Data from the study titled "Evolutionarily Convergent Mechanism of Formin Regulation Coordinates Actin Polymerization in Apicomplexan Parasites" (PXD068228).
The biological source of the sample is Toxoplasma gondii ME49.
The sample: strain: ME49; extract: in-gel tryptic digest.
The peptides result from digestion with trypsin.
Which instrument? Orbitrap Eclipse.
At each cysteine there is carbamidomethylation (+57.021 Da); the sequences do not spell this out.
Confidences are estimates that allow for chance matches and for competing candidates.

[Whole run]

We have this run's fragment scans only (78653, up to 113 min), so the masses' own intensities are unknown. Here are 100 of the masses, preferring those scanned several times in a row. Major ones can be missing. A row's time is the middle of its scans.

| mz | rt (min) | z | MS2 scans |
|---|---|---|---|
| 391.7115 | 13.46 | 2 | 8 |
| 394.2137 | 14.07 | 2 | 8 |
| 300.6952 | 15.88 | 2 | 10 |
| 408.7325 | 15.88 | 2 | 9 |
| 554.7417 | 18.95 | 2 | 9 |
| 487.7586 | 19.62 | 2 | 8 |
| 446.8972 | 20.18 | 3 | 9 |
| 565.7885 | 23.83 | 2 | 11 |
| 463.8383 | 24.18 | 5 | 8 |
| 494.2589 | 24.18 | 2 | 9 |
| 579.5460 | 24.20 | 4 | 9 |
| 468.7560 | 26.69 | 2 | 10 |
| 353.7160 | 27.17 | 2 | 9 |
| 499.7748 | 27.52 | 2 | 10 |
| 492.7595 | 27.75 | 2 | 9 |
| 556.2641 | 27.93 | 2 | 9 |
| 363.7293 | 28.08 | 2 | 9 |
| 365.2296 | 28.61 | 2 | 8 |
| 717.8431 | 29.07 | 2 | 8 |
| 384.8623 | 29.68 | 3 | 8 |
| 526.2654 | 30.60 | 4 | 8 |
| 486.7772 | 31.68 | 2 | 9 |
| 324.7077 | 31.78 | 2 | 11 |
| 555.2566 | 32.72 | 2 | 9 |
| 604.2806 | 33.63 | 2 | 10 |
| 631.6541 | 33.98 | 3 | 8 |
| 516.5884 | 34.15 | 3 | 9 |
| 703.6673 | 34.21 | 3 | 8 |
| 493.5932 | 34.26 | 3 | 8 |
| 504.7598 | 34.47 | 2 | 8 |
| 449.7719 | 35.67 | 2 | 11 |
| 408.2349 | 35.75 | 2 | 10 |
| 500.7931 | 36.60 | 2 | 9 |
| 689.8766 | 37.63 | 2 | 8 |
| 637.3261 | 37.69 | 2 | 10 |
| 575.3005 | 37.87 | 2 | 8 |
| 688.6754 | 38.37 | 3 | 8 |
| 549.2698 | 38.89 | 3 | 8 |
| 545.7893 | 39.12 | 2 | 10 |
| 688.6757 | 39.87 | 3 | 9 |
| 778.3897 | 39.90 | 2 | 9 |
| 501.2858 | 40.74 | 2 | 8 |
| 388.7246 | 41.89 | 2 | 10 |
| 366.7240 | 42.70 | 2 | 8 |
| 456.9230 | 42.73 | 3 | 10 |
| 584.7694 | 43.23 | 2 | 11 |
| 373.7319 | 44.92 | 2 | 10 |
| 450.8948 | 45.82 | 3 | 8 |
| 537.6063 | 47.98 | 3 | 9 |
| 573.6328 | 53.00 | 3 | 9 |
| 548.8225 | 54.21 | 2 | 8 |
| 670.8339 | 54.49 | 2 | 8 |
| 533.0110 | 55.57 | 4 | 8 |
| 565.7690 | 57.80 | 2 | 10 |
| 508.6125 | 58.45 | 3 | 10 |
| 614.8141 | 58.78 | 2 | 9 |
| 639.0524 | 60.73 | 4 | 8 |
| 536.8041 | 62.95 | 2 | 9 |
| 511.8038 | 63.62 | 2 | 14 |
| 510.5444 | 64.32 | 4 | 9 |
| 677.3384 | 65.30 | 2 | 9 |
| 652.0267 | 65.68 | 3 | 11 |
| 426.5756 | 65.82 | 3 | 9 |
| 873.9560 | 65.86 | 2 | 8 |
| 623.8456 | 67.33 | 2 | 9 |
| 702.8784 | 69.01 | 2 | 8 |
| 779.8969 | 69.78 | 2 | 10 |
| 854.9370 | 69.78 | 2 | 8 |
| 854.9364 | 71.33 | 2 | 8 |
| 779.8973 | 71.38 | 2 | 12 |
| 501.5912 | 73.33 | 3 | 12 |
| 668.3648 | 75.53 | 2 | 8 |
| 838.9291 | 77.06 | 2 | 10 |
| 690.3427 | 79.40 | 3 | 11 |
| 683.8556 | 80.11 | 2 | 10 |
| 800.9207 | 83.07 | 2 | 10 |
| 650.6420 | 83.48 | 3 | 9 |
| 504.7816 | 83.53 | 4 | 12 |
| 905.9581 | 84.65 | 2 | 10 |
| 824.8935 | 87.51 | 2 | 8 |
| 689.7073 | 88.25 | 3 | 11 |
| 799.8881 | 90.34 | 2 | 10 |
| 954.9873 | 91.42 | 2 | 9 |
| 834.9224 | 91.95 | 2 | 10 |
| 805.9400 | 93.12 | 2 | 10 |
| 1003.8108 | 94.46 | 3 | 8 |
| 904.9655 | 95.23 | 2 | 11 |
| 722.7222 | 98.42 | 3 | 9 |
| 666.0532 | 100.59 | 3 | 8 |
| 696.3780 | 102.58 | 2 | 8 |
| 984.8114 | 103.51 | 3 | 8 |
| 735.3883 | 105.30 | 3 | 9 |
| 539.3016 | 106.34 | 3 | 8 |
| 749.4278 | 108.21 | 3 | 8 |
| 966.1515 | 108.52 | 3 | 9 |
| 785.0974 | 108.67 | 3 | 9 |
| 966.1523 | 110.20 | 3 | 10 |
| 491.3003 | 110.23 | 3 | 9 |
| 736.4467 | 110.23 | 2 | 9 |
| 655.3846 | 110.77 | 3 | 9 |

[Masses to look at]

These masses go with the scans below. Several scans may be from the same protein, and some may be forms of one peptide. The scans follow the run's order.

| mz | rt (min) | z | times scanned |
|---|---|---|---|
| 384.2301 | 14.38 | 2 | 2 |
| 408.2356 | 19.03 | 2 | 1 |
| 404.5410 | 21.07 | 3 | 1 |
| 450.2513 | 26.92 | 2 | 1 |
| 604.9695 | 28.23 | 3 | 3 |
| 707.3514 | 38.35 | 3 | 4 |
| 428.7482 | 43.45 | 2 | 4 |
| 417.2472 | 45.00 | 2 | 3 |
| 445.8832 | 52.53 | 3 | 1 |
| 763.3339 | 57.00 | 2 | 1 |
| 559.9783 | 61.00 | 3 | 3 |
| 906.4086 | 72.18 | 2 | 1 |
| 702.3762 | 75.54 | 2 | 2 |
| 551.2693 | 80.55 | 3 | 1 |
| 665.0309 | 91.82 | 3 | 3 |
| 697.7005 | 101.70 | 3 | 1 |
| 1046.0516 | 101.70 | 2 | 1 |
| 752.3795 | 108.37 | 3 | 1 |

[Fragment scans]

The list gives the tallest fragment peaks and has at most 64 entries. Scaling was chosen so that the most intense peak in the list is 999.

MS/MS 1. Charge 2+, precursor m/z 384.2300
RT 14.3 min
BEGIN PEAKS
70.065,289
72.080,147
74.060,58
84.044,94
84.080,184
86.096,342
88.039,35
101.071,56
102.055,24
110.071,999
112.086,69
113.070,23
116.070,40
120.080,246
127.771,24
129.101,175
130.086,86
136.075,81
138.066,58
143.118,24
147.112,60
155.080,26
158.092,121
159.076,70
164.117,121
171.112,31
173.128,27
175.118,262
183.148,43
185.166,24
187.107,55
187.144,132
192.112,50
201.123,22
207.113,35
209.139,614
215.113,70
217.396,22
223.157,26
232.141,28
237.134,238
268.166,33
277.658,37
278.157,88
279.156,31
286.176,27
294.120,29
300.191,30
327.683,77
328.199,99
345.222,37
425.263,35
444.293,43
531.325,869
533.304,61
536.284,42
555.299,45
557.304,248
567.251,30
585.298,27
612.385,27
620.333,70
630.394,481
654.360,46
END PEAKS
Putative peptide: HVSVIGR - firm
Protein: Pyridine nucleotide-disulfide oxidoreductase domain-containing protein (TGME49_261030, S8F4E0)
Labelled peaks:
y1	175.118
y2	232.141
y3	345.222
y4	444.293
y5	531.325
y6	630.394
b2	237.134
y1-17	158.092
y2-17	215.113
y3-17	328.199
y6-18	612.385
a2	209.139
internal IG-28	143.118
internal IG	171.112
internal VS	187.107
internal VSV-18	268.166
internal VSV	286.176
internal SVI	300.191
imm(V)	72.080
imm(L/I)	86.096
imm(H)	110.071
imm(R-17)	112.086

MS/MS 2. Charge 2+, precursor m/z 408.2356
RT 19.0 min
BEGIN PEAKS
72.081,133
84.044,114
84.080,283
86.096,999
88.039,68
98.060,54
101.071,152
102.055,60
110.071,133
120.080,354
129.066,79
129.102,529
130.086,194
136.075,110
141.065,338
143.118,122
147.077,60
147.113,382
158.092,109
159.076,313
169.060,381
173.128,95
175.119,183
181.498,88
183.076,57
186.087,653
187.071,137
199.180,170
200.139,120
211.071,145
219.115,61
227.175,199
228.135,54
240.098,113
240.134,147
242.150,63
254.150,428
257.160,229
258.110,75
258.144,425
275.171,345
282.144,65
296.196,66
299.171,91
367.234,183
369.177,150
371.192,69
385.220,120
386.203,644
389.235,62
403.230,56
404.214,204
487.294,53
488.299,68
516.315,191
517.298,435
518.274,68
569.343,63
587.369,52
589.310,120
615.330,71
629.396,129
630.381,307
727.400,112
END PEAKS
Putative peptide: ANLLEQK - firm
Protein: Pyridine nucleotide-disulfide oxidoreductase domain-containing protein (TGME49_261030, S8F4E0)
Labelled peaks:
y1	147.113
y2	275.171
y3	404.214
y4	517.298
y5	630.381
b2	186.087
b3	299.171
y1-18	129.102
y1-17	130.086
y2-18	257.160
y2-17	258.144
y3-18	386.203
y6-17	727.400
b2-17	169.060
b3-17	282.144
a2	158.092
internal LL-28	199.180
internal NL-28	200.139
internal LL	227.175
internal NL	228.135
internal EQ-18	240.098
internal EQ	258.110
internal LEQ	371.192
imm(E-18)	84.044
imm(K-17)	84.080
imm(L/I)	86.096
imm(Q)	101.071
imm(E)	102.055

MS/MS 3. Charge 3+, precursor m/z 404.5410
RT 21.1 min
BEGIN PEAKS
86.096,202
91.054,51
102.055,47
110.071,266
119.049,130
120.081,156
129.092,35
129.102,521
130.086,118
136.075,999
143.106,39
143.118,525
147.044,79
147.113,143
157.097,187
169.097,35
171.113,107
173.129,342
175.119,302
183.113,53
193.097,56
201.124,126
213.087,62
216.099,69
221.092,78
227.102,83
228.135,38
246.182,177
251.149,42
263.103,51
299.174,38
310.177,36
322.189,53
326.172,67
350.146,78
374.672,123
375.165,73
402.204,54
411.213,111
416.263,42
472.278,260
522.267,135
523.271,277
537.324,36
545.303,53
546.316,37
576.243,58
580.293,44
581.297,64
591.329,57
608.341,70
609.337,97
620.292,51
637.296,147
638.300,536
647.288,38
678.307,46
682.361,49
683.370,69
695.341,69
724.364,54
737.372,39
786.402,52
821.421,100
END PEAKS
Putative peptide: YGVAPDHPEVK - firm
Protein: Pyridine nucleotide-disulfide oxidoreductase domain-containing protein (TGME49_261030, S8F4E0)
Labelled peaks:
y1	147.113
y2	246.182
y4	472.278
y5	609.337
y6	724.364
y7	821.421
y7^2	411.213
b2	221.092
y1-18	129.102
y1-17	130.086
y5-18	591.329
y7-18^2	402.204
a2	193.097
internal GVA	228.135
internal PEV	326.172
internal PDH	350.146
internal PDHPE	576.243
imm(E)	102.055
imm(H)	110.071
imm(Y)	136.075

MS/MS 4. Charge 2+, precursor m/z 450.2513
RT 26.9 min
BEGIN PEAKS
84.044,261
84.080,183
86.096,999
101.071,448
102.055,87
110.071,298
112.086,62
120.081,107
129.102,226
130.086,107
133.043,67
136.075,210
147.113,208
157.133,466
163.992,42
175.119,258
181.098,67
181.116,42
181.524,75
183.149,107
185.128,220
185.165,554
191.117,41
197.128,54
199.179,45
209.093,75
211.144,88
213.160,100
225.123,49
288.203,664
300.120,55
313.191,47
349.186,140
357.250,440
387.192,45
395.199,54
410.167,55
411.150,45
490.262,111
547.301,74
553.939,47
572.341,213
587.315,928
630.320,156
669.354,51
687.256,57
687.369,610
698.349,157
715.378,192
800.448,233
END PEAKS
Putative peptide: ALQPSDLR - firm
Protein: Uncharacterized protein (TGME49_316570, S8G224)
Labelled peaks:
y1	175.119
y2	288.203
y4	490.262
y5	587.315
y6	715.378
b2	185.128
b3	313.191
y6-17	698.349
y6-18^2	349.186
a2	157.133
internal PSD	300.120
imm(Q-17)	84.044
imm(L/I)	86.096
imm(Q)	101.071
imm(R-17)	112.086

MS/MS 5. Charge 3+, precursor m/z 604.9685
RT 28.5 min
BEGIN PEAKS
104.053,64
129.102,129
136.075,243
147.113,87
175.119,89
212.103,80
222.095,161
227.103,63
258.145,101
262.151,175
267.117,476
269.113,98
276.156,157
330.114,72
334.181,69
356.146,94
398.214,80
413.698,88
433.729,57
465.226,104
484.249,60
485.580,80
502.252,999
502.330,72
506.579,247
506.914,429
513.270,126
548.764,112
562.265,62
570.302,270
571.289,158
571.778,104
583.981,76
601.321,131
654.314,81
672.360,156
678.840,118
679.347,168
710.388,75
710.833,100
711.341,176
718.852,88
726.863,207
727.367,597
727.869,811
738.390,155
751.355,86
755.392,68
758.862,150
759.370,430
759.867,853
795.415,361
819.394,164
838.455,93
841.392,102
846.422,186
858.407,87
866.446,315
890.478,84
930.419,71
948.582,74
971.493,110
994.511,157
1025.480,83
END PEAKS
Putative peptide: NRLEGPAGAQM(+15.99)AVPEEK - firm
Protein: Pyridine nucleotide-disulfide oxidoreductase domain-containing protein (TGME49_261030, S8F4E0)
Labelled peaks:
y1	147.113
y2	276.156
y4	502.252
y5	601.321
y6	672.360
y7	819.394
b5	570.302
b6^2	334.181
b7	738.390
b8	795.415
b8^2	398.214
b9	866.446
b9^2	433.729
b10	994.511
y1-18	129.102
y2-18	258.145
y7-64	755.392
y8-17	930.419
y8-18^2	465.226
b11-18^2	562.265
a9	838.455
internal PEE	356.146
imm(M)	104.053

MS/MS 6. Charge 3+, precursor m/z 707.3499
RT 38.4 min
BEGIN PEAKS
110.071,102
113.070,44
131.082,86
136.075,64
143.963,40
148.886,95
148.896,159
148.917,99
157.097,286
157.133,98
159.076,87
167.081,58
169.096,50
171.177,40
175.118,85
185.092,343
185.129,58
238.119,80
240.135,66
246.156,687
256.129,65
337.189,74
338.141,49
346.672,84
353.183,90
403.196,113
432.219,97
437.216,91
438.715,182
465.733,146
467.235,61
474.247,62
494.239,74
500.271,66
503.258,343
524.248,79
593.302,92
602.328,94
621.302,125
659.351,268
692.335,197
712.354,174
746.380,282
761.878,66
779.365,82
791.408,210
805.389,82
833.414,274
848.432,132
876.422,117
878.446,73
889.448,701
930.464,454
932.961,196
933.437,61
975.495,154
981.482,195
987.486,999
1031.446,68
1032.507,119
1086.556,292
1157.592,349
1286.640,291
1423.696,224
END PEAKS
Putative peptide: ASPSPASVHEAVGPSSGVAADAR - firm
Protein: Pyridine nucleotide-disulfide oxidoreductase domain-containing protein (TGME49_261030, S8F4E0)
Labelled peaks:
y1	175.118
y2	246.156
y4	432.219
y5	503.258
y6	602.328
y7	659.351
y8	746.380
y9	833.414
y10	930.464
y10^2	465.733
y11	987.486
y11^2	494.239
y12	1086.556
y13	1157.592
y14	1286.640
y15	1423.696
y15^2	712.354
y16^2	761.878
y17^2	805.389
y19^2	889.448
y20^2	932.961
y21^2	981.482
b2	159.076
b3	256.129
b3-18	238.119
a2	131.082
internal VG	157.097
internal SP-18	167.081
internal PA	169.096
internal SP	185.092
internal PSPA	353.183
internal VHEA	437.216
internal PASVHE	621.302
imm(H)	110.071

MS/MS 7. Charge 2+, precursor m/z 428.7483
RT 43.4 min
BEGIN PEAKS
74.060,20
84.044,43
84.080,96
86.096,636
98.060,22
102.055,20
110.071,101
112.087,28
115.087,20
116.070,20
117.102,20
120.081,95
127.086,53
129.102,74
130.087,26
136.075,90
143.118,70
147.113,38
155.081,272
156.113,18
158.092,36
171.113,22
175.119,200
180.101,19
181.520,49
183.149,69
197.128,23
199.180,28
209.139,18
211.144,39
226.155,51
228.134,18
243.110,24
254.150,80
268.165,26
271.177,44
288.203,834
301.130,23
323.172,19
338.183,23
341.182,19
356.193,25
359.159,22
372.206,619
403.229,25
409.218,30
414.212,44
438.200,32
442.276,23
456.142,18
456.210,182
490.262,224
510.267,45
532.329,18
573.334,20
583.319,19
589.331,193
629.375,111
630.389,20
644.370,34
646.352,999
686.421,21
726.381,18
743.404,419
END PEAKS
Putative peptide: IPGVSDLR - firm
Protein: Pyridine nucleotide-disulfide oxidoreductase domain-containing protein (TGME49_261030, S8F4E0)
Labelled peaks:
y1	175.119
y2	288.203
y3	403.229
y4	490.262
y5	589.331
y6	646.352
y7	743.404
y7^2	372.206
b2	211.144
b3	268.165
y1-17	158.092
y2-17	271.177
y7-17	726.381
a2	183.149
internal PG-28	127.086
internal PG	155.081
internal PGV	254.150
internal PGVS	341.182
internal GVSD	359.159
internal PGVSD	456.210
imm(L/I)	86.096
imm(R-17)	112.087

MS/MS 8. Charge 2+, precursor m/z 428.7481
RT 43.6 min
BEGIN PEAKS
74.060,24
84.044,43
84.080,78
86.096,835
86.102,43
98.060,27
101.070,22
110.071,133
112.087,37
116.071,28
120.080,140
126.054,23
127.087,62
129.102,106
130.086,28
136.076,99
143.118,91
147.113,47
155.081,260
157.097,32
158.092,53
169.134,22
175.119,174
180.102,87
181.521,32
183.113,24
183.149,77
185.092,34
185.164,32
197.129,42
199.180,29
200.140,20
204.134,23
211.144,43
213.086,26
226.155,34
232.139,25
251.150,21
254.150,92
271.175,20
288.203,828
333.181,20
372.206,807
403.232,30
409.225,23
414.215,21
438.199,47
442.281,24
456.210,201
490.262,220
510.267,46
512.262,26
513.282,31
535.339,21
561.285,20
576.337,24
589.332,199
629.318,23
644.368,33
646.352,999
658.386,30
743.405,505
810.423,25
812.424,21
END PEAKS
The same precursor as scan 7 and at about the same time. The peaks in common include scan 7's y1, y2, y3, y4, y5, y6, y7 and y7^2.
Putative peptide: IPGVSDLR - firm
Protein: Pyridine nucleotide-disulfide oxidoreductase domain-containing protein (TGME49_261030, S8F4E0)
Labelled peaks:
y1	175.119
y2	288.203
y3	403.232
y4	490.262
y5	589.332
y6	646.352
y7	743.405
y7^2	372.206
b2	211.144
y1-17	158.092
y2-17	271.175
a2	183.149
internal PG-28	127.087
internal GV-28	129.102
internal PG	155.081
internal GV	157.097
internal PGV	254.150
internal PGVSD	456.210
imm(L/I)	86.096
imm(R-17)	112.087

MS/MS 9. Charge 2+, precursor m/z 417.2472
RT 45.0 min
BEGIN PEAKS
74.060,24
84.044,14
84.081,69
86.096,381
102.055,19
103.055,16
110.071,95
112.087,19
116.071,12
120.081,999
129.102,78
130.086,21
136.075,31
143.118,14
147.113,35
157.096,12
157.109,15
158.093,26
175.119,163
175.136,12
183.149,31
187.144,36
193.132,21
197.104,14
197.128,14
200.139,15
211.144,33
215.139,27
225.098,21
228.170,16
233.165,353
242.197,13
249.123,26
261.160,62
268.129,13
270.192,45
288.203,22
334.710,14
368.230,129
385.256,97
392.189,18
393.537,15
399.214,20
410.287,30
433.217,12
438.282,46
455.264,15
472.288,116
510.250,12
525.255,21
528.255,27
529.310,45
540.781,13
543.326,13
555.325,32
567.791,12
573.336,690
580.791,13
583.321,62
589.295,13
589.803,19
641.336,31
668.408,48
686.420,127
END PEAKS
Putative peptide: FLTSPIR - firm
Protein: Pyridine nucleotide-disulfide oxidoreductase domain-containing protein (TGME49_261030, S8F4E0)
Labelled peaks:
y1	175.119
y2	288.203
y3	385.256
y4	472.288
y5	573.336
y6	686.420
b2	261.160
y1-18	157.109
y1-17	158.093
y2-18	270.192
y3-17	368.230
y4-17	455.264
y5-18	555.325
y6-18	668.408
y6-18^2	334.710
a2	233.165
internal PI-28	183.149
internal LT-28	187.144
internal LT-18	197.128
internal PI	211.144
internal LT	215.139
imm(T)	74.060
imm(L/I)	86.096
imm(R-17)	112.087
imm(F)	120.081

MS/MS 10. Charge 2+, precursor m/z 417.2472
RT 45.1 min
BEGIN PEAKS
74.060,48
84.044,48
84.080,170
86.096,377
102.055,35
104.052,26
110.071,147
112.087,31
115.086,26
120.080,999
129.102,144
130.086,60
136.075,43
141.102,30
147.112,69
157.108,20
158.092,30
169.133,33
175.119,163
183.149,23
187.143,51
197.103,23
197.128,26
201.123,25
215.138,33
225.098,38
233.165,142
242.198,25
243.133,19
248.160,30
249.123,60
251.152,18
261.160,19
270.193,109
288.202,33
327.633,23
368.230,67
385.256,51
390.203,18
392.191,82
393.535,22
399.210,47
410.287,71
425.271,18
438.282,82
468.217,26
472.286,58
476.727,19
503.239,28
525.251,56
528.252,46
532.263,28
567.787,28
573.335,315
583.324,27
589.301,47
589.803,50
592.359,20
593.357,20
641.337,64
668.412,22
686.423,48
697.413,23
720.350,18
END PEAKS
The same precursor as scan 9 and at about the same time. The peaks in common include that scan's b2, y1, y2, y3, y4, y5 and y6.
Putative peptide: FLTSPIR - firm
Protein: Pyridine nucleotide-disulfide oxidoreductase domain-containing protein (TGME49_261030, S8F4E0)
Labelled peaks:
y1	175.119
y2	288.202
y3	385.256
y4	472.286
y5	573.335
y6	686.423
b2	261.160
y1-18	157.108
y1-17	158.092
y2-18	270.193
y3-17	368.230
y6-18	668.412
a2	233.165
internal LT-28	187.143
internal LT-18	197.128
internal LT	215.138
imm(T)	74.060
imm(L/I)	86.096
imm(R-17)	112.087
imm(F)	120.080

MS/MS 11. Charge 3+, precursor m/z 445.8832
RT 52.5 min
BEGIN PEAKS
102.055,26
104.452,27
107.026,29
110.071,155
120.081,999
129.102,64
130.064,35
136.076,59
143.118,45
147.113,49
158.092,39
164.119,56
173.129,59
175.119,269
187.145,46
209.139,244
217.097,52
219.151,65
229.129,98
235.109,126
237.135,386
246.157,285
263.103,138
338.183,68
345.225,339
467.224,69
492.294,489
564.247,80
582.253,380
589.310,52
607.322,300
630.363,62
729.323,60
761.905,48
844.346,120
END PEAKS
Putative peptide: HVTEDFDFVAR - firm
Protein: Pyridine nucleotide-disulfide oxidoreductase domain-containing protein (TGME49_261030, S8F4E0)
Labelled peaks:
y1	175.119
y2	246.157
y3	345.225
y4	492.294
y5	607.322
b2	237.135
b3	338.183
b4	467.224
b5	582.253
b6	729.323
b7	844.346
y1-17	158.092
y2-17	229.129
y5-18	589.310
b5-18	564.247
a2	209.139
internal DF-28	235.109
internal DF	263.103
imm(E)	102.055
imm(H)	110.071
imm(F)	120.081

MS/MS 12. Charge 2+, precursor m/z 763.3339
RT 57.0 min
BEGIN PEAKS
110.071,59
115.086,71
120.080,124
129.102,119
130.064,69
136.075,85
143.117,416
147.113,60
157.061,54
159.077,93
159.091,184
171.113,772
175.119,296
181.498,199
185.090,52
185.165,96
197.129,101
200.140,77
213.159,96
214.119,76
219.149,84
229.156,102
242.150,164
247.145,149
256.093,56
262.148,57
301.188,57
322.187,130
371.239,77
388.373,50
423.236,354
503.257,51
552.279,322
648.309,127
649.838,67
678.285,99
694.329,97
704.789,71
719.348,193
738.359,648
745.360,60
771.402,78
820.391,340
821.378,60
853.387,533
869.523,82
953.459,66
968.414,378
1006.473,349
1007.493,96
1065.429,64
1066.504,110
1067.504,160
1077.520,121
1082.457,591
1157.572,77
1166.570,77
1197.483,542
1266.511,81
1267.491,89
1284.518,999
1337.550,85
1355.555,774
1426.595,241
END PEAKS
Putative peptide: VAASDNDDWETFR - firm
Protein: Uncharacterized protein (TGME49_316570, S8G224)
Labelled peaks:
y1	175.119
y2	322.187
y3	423.236
y4	552.279
y5	738.359
y6	853.387
y7	968.414
y8	1082.457
y9	1197.483
y10	1284.518
y11	1355.555
y11^2	678.285
y12	1426.595
b2	171.113
b3	242.150
y8-17	1065.429
y10-18	1266.511
y10-17	1267.491
y11-18	1337.550
y12-18^2	704.789
a2	143.117
internal AS	159.077
imm(F)	120.080
imm(W)	159.091

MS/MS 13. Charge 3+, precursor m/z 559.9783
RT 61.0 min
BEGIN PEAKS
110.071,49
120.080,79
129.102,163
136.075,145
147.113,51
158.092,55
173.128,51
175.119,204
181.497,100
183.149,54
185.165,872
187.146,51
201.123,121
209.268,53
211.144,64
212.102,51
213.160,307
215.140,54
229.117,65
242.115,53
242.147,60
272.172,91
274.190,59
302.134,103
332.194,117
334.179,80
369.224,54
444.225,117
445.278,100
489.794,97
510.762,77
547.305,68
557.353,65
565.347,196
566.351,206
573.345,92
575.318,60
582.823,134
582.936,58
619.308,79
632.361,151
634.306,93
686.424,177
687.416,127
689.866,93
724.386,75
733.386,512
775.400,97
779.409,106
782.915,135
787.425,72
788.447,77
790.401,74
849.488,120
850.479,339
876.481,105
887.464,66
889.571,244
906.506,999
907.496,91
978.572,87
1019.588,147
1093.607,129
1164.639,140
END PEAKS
Putative peptide: IVSDVADKYNLSVVR - firm
Protein: Methionine aminopeptidase (TGME49_248850, A0A125YXK8)
Labelled peaks:
y1	175.119
y2	274.190
y6	687.416
y7	850.479
y8	978.572
y8^2	489.794
y9	1093.607
y9^2	547.305
y10	1164.639
y10^2	582.823
y11^2	632.361
y12^2	689.866
y13^2	733.386
y14^2	782.915
b2	213.160
y1-17	158.092
y13-18^2	724.386
a2	185.165
internal LS-28	173.128
internal LS	201.123
internal VSD	302.134
imm(Y)	136.075

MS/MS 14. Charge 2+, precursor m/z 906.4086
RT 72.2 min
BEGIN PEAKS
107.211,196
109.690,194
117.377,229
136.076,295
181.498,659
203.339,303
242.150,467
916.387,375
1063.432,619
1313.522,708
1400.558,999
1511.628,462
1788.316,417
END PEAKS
Putative peptide: LGIQSSYFCSQSCFK - tentative
Protein: Methionine aminopeptidase (TGME49_248850, A0A125YXK8), if the peptide is right
Labelled peaks:
y8	1063.432
y10	1313.522
y11	1400.558
internal IQ	242.150
imm(Y)	136.076

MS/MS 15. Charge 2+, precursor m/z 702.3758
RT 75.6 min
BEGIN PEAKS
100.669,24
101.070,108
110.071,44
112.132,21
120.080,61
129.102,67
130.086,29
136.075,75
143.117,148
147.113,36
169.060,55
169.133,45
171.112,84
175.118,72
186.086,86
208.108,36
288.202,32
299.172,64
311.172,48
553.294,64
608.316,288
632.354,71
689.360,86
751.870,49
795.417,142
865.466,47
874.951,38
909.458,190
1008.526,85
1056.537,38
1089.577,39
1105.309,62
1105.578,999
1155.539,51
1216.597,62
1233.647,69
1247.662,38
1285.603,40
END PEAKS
Putative peptide: AVQPVNYTGWLR - firm
Protein: Pyridine nucleotide-disulfide oxidoreductase domain-containing protein (TGME49_261030, S8F4E0)
Labelled peaks:
y1	175.118
y2	288.202
y5	632.354
y6	795.417
y7	909.458
y8	1008.526
y9	1105.578
y9^2	553.294
y10	1233.647
b2	171.112
b3	299.172
y10-17	1216.597
y10-18^2	608.316
a2	143.117
internal PVN	311.172
imm(Q)	101.070
imm(Y)	136.075

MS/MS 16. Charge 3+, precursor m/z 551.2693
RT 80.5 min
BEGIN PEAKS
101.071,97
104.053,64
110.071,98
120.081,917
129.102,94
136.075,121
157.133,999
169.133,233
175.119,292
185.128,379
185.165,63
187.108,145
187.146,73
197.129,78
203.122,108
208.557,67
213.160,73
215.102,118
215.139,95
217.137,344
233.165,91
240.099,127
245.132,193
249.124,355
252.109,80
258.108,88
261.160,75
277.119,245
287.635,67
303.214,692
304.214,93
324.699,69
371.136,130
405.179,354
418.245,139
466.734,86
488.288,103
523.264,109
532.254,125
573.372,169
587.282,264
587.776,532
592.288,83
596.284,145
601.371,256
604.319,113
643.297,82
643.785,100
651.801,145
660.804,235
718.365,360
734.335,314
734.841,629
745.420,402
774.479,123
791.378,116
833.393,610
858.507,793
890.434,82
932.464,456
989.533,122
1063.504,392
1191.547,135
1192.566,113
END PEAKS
Putative peptide: ALFEQMVDNWDKR - firm
Protein: Pyridine nucleotide-disulfide oxidoreductase domain-containing protein (TGME49_261030, S8F4E0)
Labelled peaks:
y1	175.119
y2	303.214
y3	418.245
y4	604.319
y5	718.365
y6	833.393
y7	932.464
y7^2	466.734
y8	1063.504
y8^2	532.254
y9	1191.547
y9^2	596.284
y10^2	660.804
y11^2	734.335
b2	185.128
y9-17^2	587.776
y10-18^2	651.801
a2	157.133
internal VD-28	187.108
internal VD	215.102
internal LF-28	233.165
internal EQ-18	240.099
internal FE-28	249.124
internal EQ	258.108
internal LF	261.160
internal FE	277.119
internal FEQ	405.179
imm(Q)	101.071
imm(M)	104.053
imm(F)	120.081

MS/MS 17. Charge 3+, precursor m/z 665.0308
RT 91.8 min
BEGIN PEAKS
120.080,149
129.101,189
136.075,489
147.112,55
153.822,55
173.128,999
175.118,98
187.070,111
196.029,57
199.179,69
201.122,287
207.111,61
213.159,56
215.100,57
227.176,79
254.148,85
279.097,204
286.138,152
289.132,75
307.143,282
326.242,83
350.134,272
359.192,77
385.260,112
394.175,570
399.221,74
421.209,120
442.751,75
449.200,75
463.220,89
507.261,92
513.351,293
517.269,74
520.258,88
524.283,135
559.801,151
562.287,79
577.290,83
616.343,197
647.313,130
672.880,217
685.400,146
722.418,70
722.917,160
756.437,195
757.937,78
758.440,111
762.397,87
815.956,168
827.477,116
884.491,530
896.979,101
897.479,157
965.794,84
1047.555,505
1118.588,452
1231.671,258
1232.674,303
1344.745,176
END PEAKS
Putative peptide: SLYDAVILAYGAAGDKPLR - firm
Protein: Pyridine nucleotide-disulfide oxidoreductase domain-containing protein (TGME49_261030, S8F4E0)
Labelled peaks:
y1	175.118
y3	385.260
y4	513.351
y6	685.400
y7	756.437
y8	827.477
y9	884.491
y9^2	442.751
y10	1047.555
y10^2	524.283
y11	1118.588
y11^2	559.801
y12	1231.671
y12^2	616.343
y13	1344.745
y13^2	672.880
y14^2	722.418
y15^2	757.937
y17^2	896.979
b2	201.122
b7	762.397
a2	173.128
internal DA	187.070
internal IL-28	199.179
internal VI	213.159
internal IL	227.176
internal YD	279.097
internal DAV	286.138
internal VIL	326.242
internal YDA	350.134
internal DAVI	399.221
internal YDAV	449.200
internal LYDA	463.220
imm(Y)	136.075
y15^2+i	758.440
y17^2+i	897.479
y12+i	1232.674

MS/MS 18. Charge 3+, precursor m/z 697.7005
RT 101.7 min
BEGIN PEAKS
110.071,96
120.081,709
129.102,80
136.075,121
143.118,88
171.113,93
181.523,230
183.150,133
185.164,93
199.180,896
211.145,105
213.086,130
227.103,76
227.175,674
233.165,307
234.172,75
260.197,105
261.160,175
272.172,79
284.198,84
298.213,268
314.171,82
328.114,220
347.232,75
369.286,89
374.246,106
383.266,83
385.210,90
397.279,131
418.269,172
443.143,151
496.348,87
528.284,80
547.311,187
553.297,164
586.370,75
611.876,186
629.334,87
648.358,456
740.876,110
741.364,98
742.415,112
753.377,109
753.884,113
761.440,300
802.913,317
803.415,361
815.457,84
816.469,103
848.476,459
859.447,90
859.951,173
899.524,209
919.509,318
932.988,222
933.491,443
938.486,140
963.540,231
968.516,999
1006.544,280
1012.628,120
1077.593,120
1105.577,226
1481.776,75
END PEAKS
Putative peptide: ILAVVDPDDFSASLTEASLK - firm
Protein: Pyridine nucleotide-disulfide oxidoreductase domain-containing protein (TGME49_261030, S8F4E0)
Labelled peaks:
y2	260.197
y3	347.232
y4	418.269
y5	547.311
y6	648.358
y7	761.440
y8	848.476
y9	919.509
y10	1006.544
y14^2	740.876
b2	227.175
b3	298.213
b4	397.279
b5	496.348
b9	938.486
y1-18	129.102
a2	199.180
a4	369.286
internal AV-28	143.118
internal AV	171.113
internal DP	213.086
internal LAV	284.198
internal VVD	314.171
internal DPD	328.114
internal LAVV	383.266
internal AVVD	385.210
internal DPDD	443.143
imm(F)	120.081

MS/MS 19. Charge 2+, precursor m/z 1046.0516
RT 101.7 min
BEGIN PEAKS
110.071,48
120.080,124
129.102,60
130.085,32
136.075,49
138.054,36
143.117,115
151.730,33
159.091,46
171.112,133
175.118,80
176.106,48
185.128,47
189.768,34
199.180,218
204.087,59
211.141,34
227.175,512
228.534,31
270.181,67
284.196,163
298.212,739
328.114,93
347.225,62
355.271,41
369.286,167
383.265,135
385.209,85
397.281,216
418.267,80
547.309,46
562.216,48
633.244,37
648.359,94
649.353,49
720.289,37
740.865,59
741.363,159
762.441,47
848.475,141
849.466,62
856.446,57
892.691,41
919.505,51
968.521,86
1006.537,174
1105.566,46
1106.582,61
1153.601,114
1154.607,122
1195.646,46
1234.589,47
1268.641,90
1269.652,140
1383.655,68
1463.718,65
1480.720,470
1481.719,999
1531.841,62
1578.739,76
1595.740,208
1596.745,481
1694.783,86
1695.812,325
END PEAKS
Same neutral mass as scan 18, in a different charge state and at about the same time. Shared peaks include scan 18's y3, y4, y5, y6, y8, y9, y10 and y14^2.
Putative peptide: ILAVVDPDDFSASLTEASLK - firm
Protein: Pyridine nucleotide-disulfide oxidoreductase domain-containing protein (TGME49_261030, S8F4E0)
Labelled peaks:
y3	347.225
y4	418.267
y5	547.309
y6	648.359
y8	848.475
y9	919.505
y10	1006.537
y11	1153.601
y12	1268.641
y13	1383.655
y14	1480.720
y14^2	740.865
y15	1595.740
y16	1694.783
b2	227.175
b3	298.212
b4	397.281
y1-18	129.102
y1-17	130.085
y14-17	1463.718
y15-17	1578.739
a2	199.180
a4	369.286
internal AV-28	143.117
internal AV	171.112
internal LA	185.128
internal AVV	270.181
internal LAV	284.196
internal DPD	328.114
internal LAVV	383.265
internal AVVD	385.209
internal PDDFS	562.216
imm(F)	120.080
y11+i	1154.607
y12+i	1269.652

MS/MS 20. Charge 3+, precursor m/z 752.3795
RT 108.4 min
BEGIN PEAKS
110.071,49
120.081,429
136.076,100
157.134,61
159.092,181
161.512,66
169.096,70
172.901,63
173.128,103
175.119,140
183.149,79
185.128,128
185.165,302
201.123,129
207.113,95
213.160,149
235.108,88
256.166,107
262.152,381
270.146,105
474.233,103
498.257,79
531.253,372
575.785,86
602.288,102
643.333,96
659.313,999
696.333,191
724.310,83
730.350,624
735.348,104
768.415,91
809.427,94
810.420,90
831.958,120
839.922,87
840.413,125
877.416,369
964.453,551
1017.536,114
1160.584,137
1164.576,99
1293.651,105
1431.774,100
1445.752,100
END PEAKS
Putative peptide: VLSDLDLSTFSISFAGAGPDSR - firm
Protein: Pyridine nucleotide-disulfide oxidoreductase domain-containing protein (TGME49_261030, S8F4E0)
Labelled peaks:
y1	175.119
y2	262.152
y4	474.233
y5	531.253
y6	602.288
y7	659.313
y8	730.350
y9	877.416
y10	964.453
y12	1164.576
b2	213.160
b6	643.333
b11-18	1160.584
a2	185.165
internal LS-28	173.128
internal LS	201.123
internal FS-28	207.113
internal FS	235.108
imm(F)	120.081

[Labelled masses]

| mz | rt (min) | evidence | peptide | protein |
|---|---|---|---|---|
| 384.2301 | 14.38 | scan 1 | HVSVIGR | Pyridine nucleotide-disulfide oxidoreductase domain-containing protein (S8F4E0) |
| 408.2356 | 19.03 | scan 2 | ANLLEQK | Pyridine nucleotide-disulfide oxidoreductase domain-containing protein (S8F4E0) |
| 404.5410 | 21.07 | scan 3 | YGVAPDHPEVK | Pyridine nucleotide-disulfide oxidoreductase domain-containing protein (S8F4E0) |
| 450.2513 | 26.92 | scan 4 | ALQPSDLR | Uncharacterized protein (S8G224) |
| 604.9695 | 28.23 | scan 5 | NRLEGPAGAQM(+15.99)AVPEEK | Pyridine nucleotide-disulfide oxidoreductase domain-containing protein (S8F4E0) |
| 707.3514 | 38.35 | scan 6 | ASPSPASVHEAVGPSSGVAADAR | Pyridine nucleotide-disulfide oxidoreductase domain-containing protein (S8F4E0) |
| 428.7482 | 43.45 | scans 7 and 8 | IPGVSDLR | Pyridine nucleotide-disulfide oxidoreductase domain-containing protein (S8F4E0) |
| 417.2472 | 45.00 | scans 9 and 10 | FLTSPIR | Pyridine nucleotide-disulfide oxidoreductase domain-containing protein (S8F4E0) |
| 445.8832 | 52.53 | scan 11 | HVTEDFDFVAR | Pyridine nucleotide-disulfide oxidoreductase domain-containing protein (S8F4E0) |
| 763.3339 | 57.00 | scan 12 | VAASDNDDWETFR | Uncharacterized protein (S8G224) |
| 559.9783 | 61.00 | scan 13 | IVSDVADKYNLSVVR | Methionine aminopeptidase (A0A125YXK8) |
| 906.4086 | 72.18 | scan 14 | LGIQSSYFCSQSCFK (uncertain) | Methionine aminopeptidase (A0A125YXK8), if the peptide is right |
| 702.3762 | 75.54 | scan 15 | AVQPVNYTGWLR | Pyridine nucleotide-disulfide oxidoreductase domain-containing protein (S8F4E0) |
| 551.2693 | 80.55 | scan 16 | ALFEQMVDNWDKR | Pyridine nucleotide-disulfide oxidoreductase domain-containing protein (S8F4E0) |
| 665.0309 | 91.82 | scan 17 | SLYDAVILAYGAAGDKPLR | Pyridine nucleotide-disulfide oxidoreductase domain-containing protein (S8F4E0) |
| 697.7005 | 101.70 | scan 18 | ILAVVDPDDFSASLTEASLK | Pyridine nucleotide-disulfide oxidoreductase domain-containing protein (S8F4E0) |
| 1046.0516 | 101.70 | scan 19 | ILAVVDPDDFSASLTEASLK | Pyridine nucleotide-disulfide oxidoreductase domain-containing protein (S8F4E0) |
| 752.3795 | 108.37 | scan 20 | VLSDLDLSTFSISFAGAGPDSR | Pyridine nucleotide-disulfide oxidoreductase domain-containing protein (S8F4E0) |

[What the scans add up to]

- Scans 1, 2, 3, 5, 6, 7, 8, 9, 10, 11, 15, 16, 17, 18, 19 and 20: 13 peptides of Pyridine nucleotide-disulfide oxidoreductase domain-containing protein (TGME49_261030, S8F4E0). These scans cover residues 290-311, 334-360, 444-450, 472-491, 504-516, 528-534, 553-576, 710-731, 742-764 and 808-819 of its 859 residues.
- Scans 4 and 12: 2 peptides of Uncharacterized protein (TGME49_316570, S8G224). These scans cover residues 171-178 and 243-255 of its 914 residues.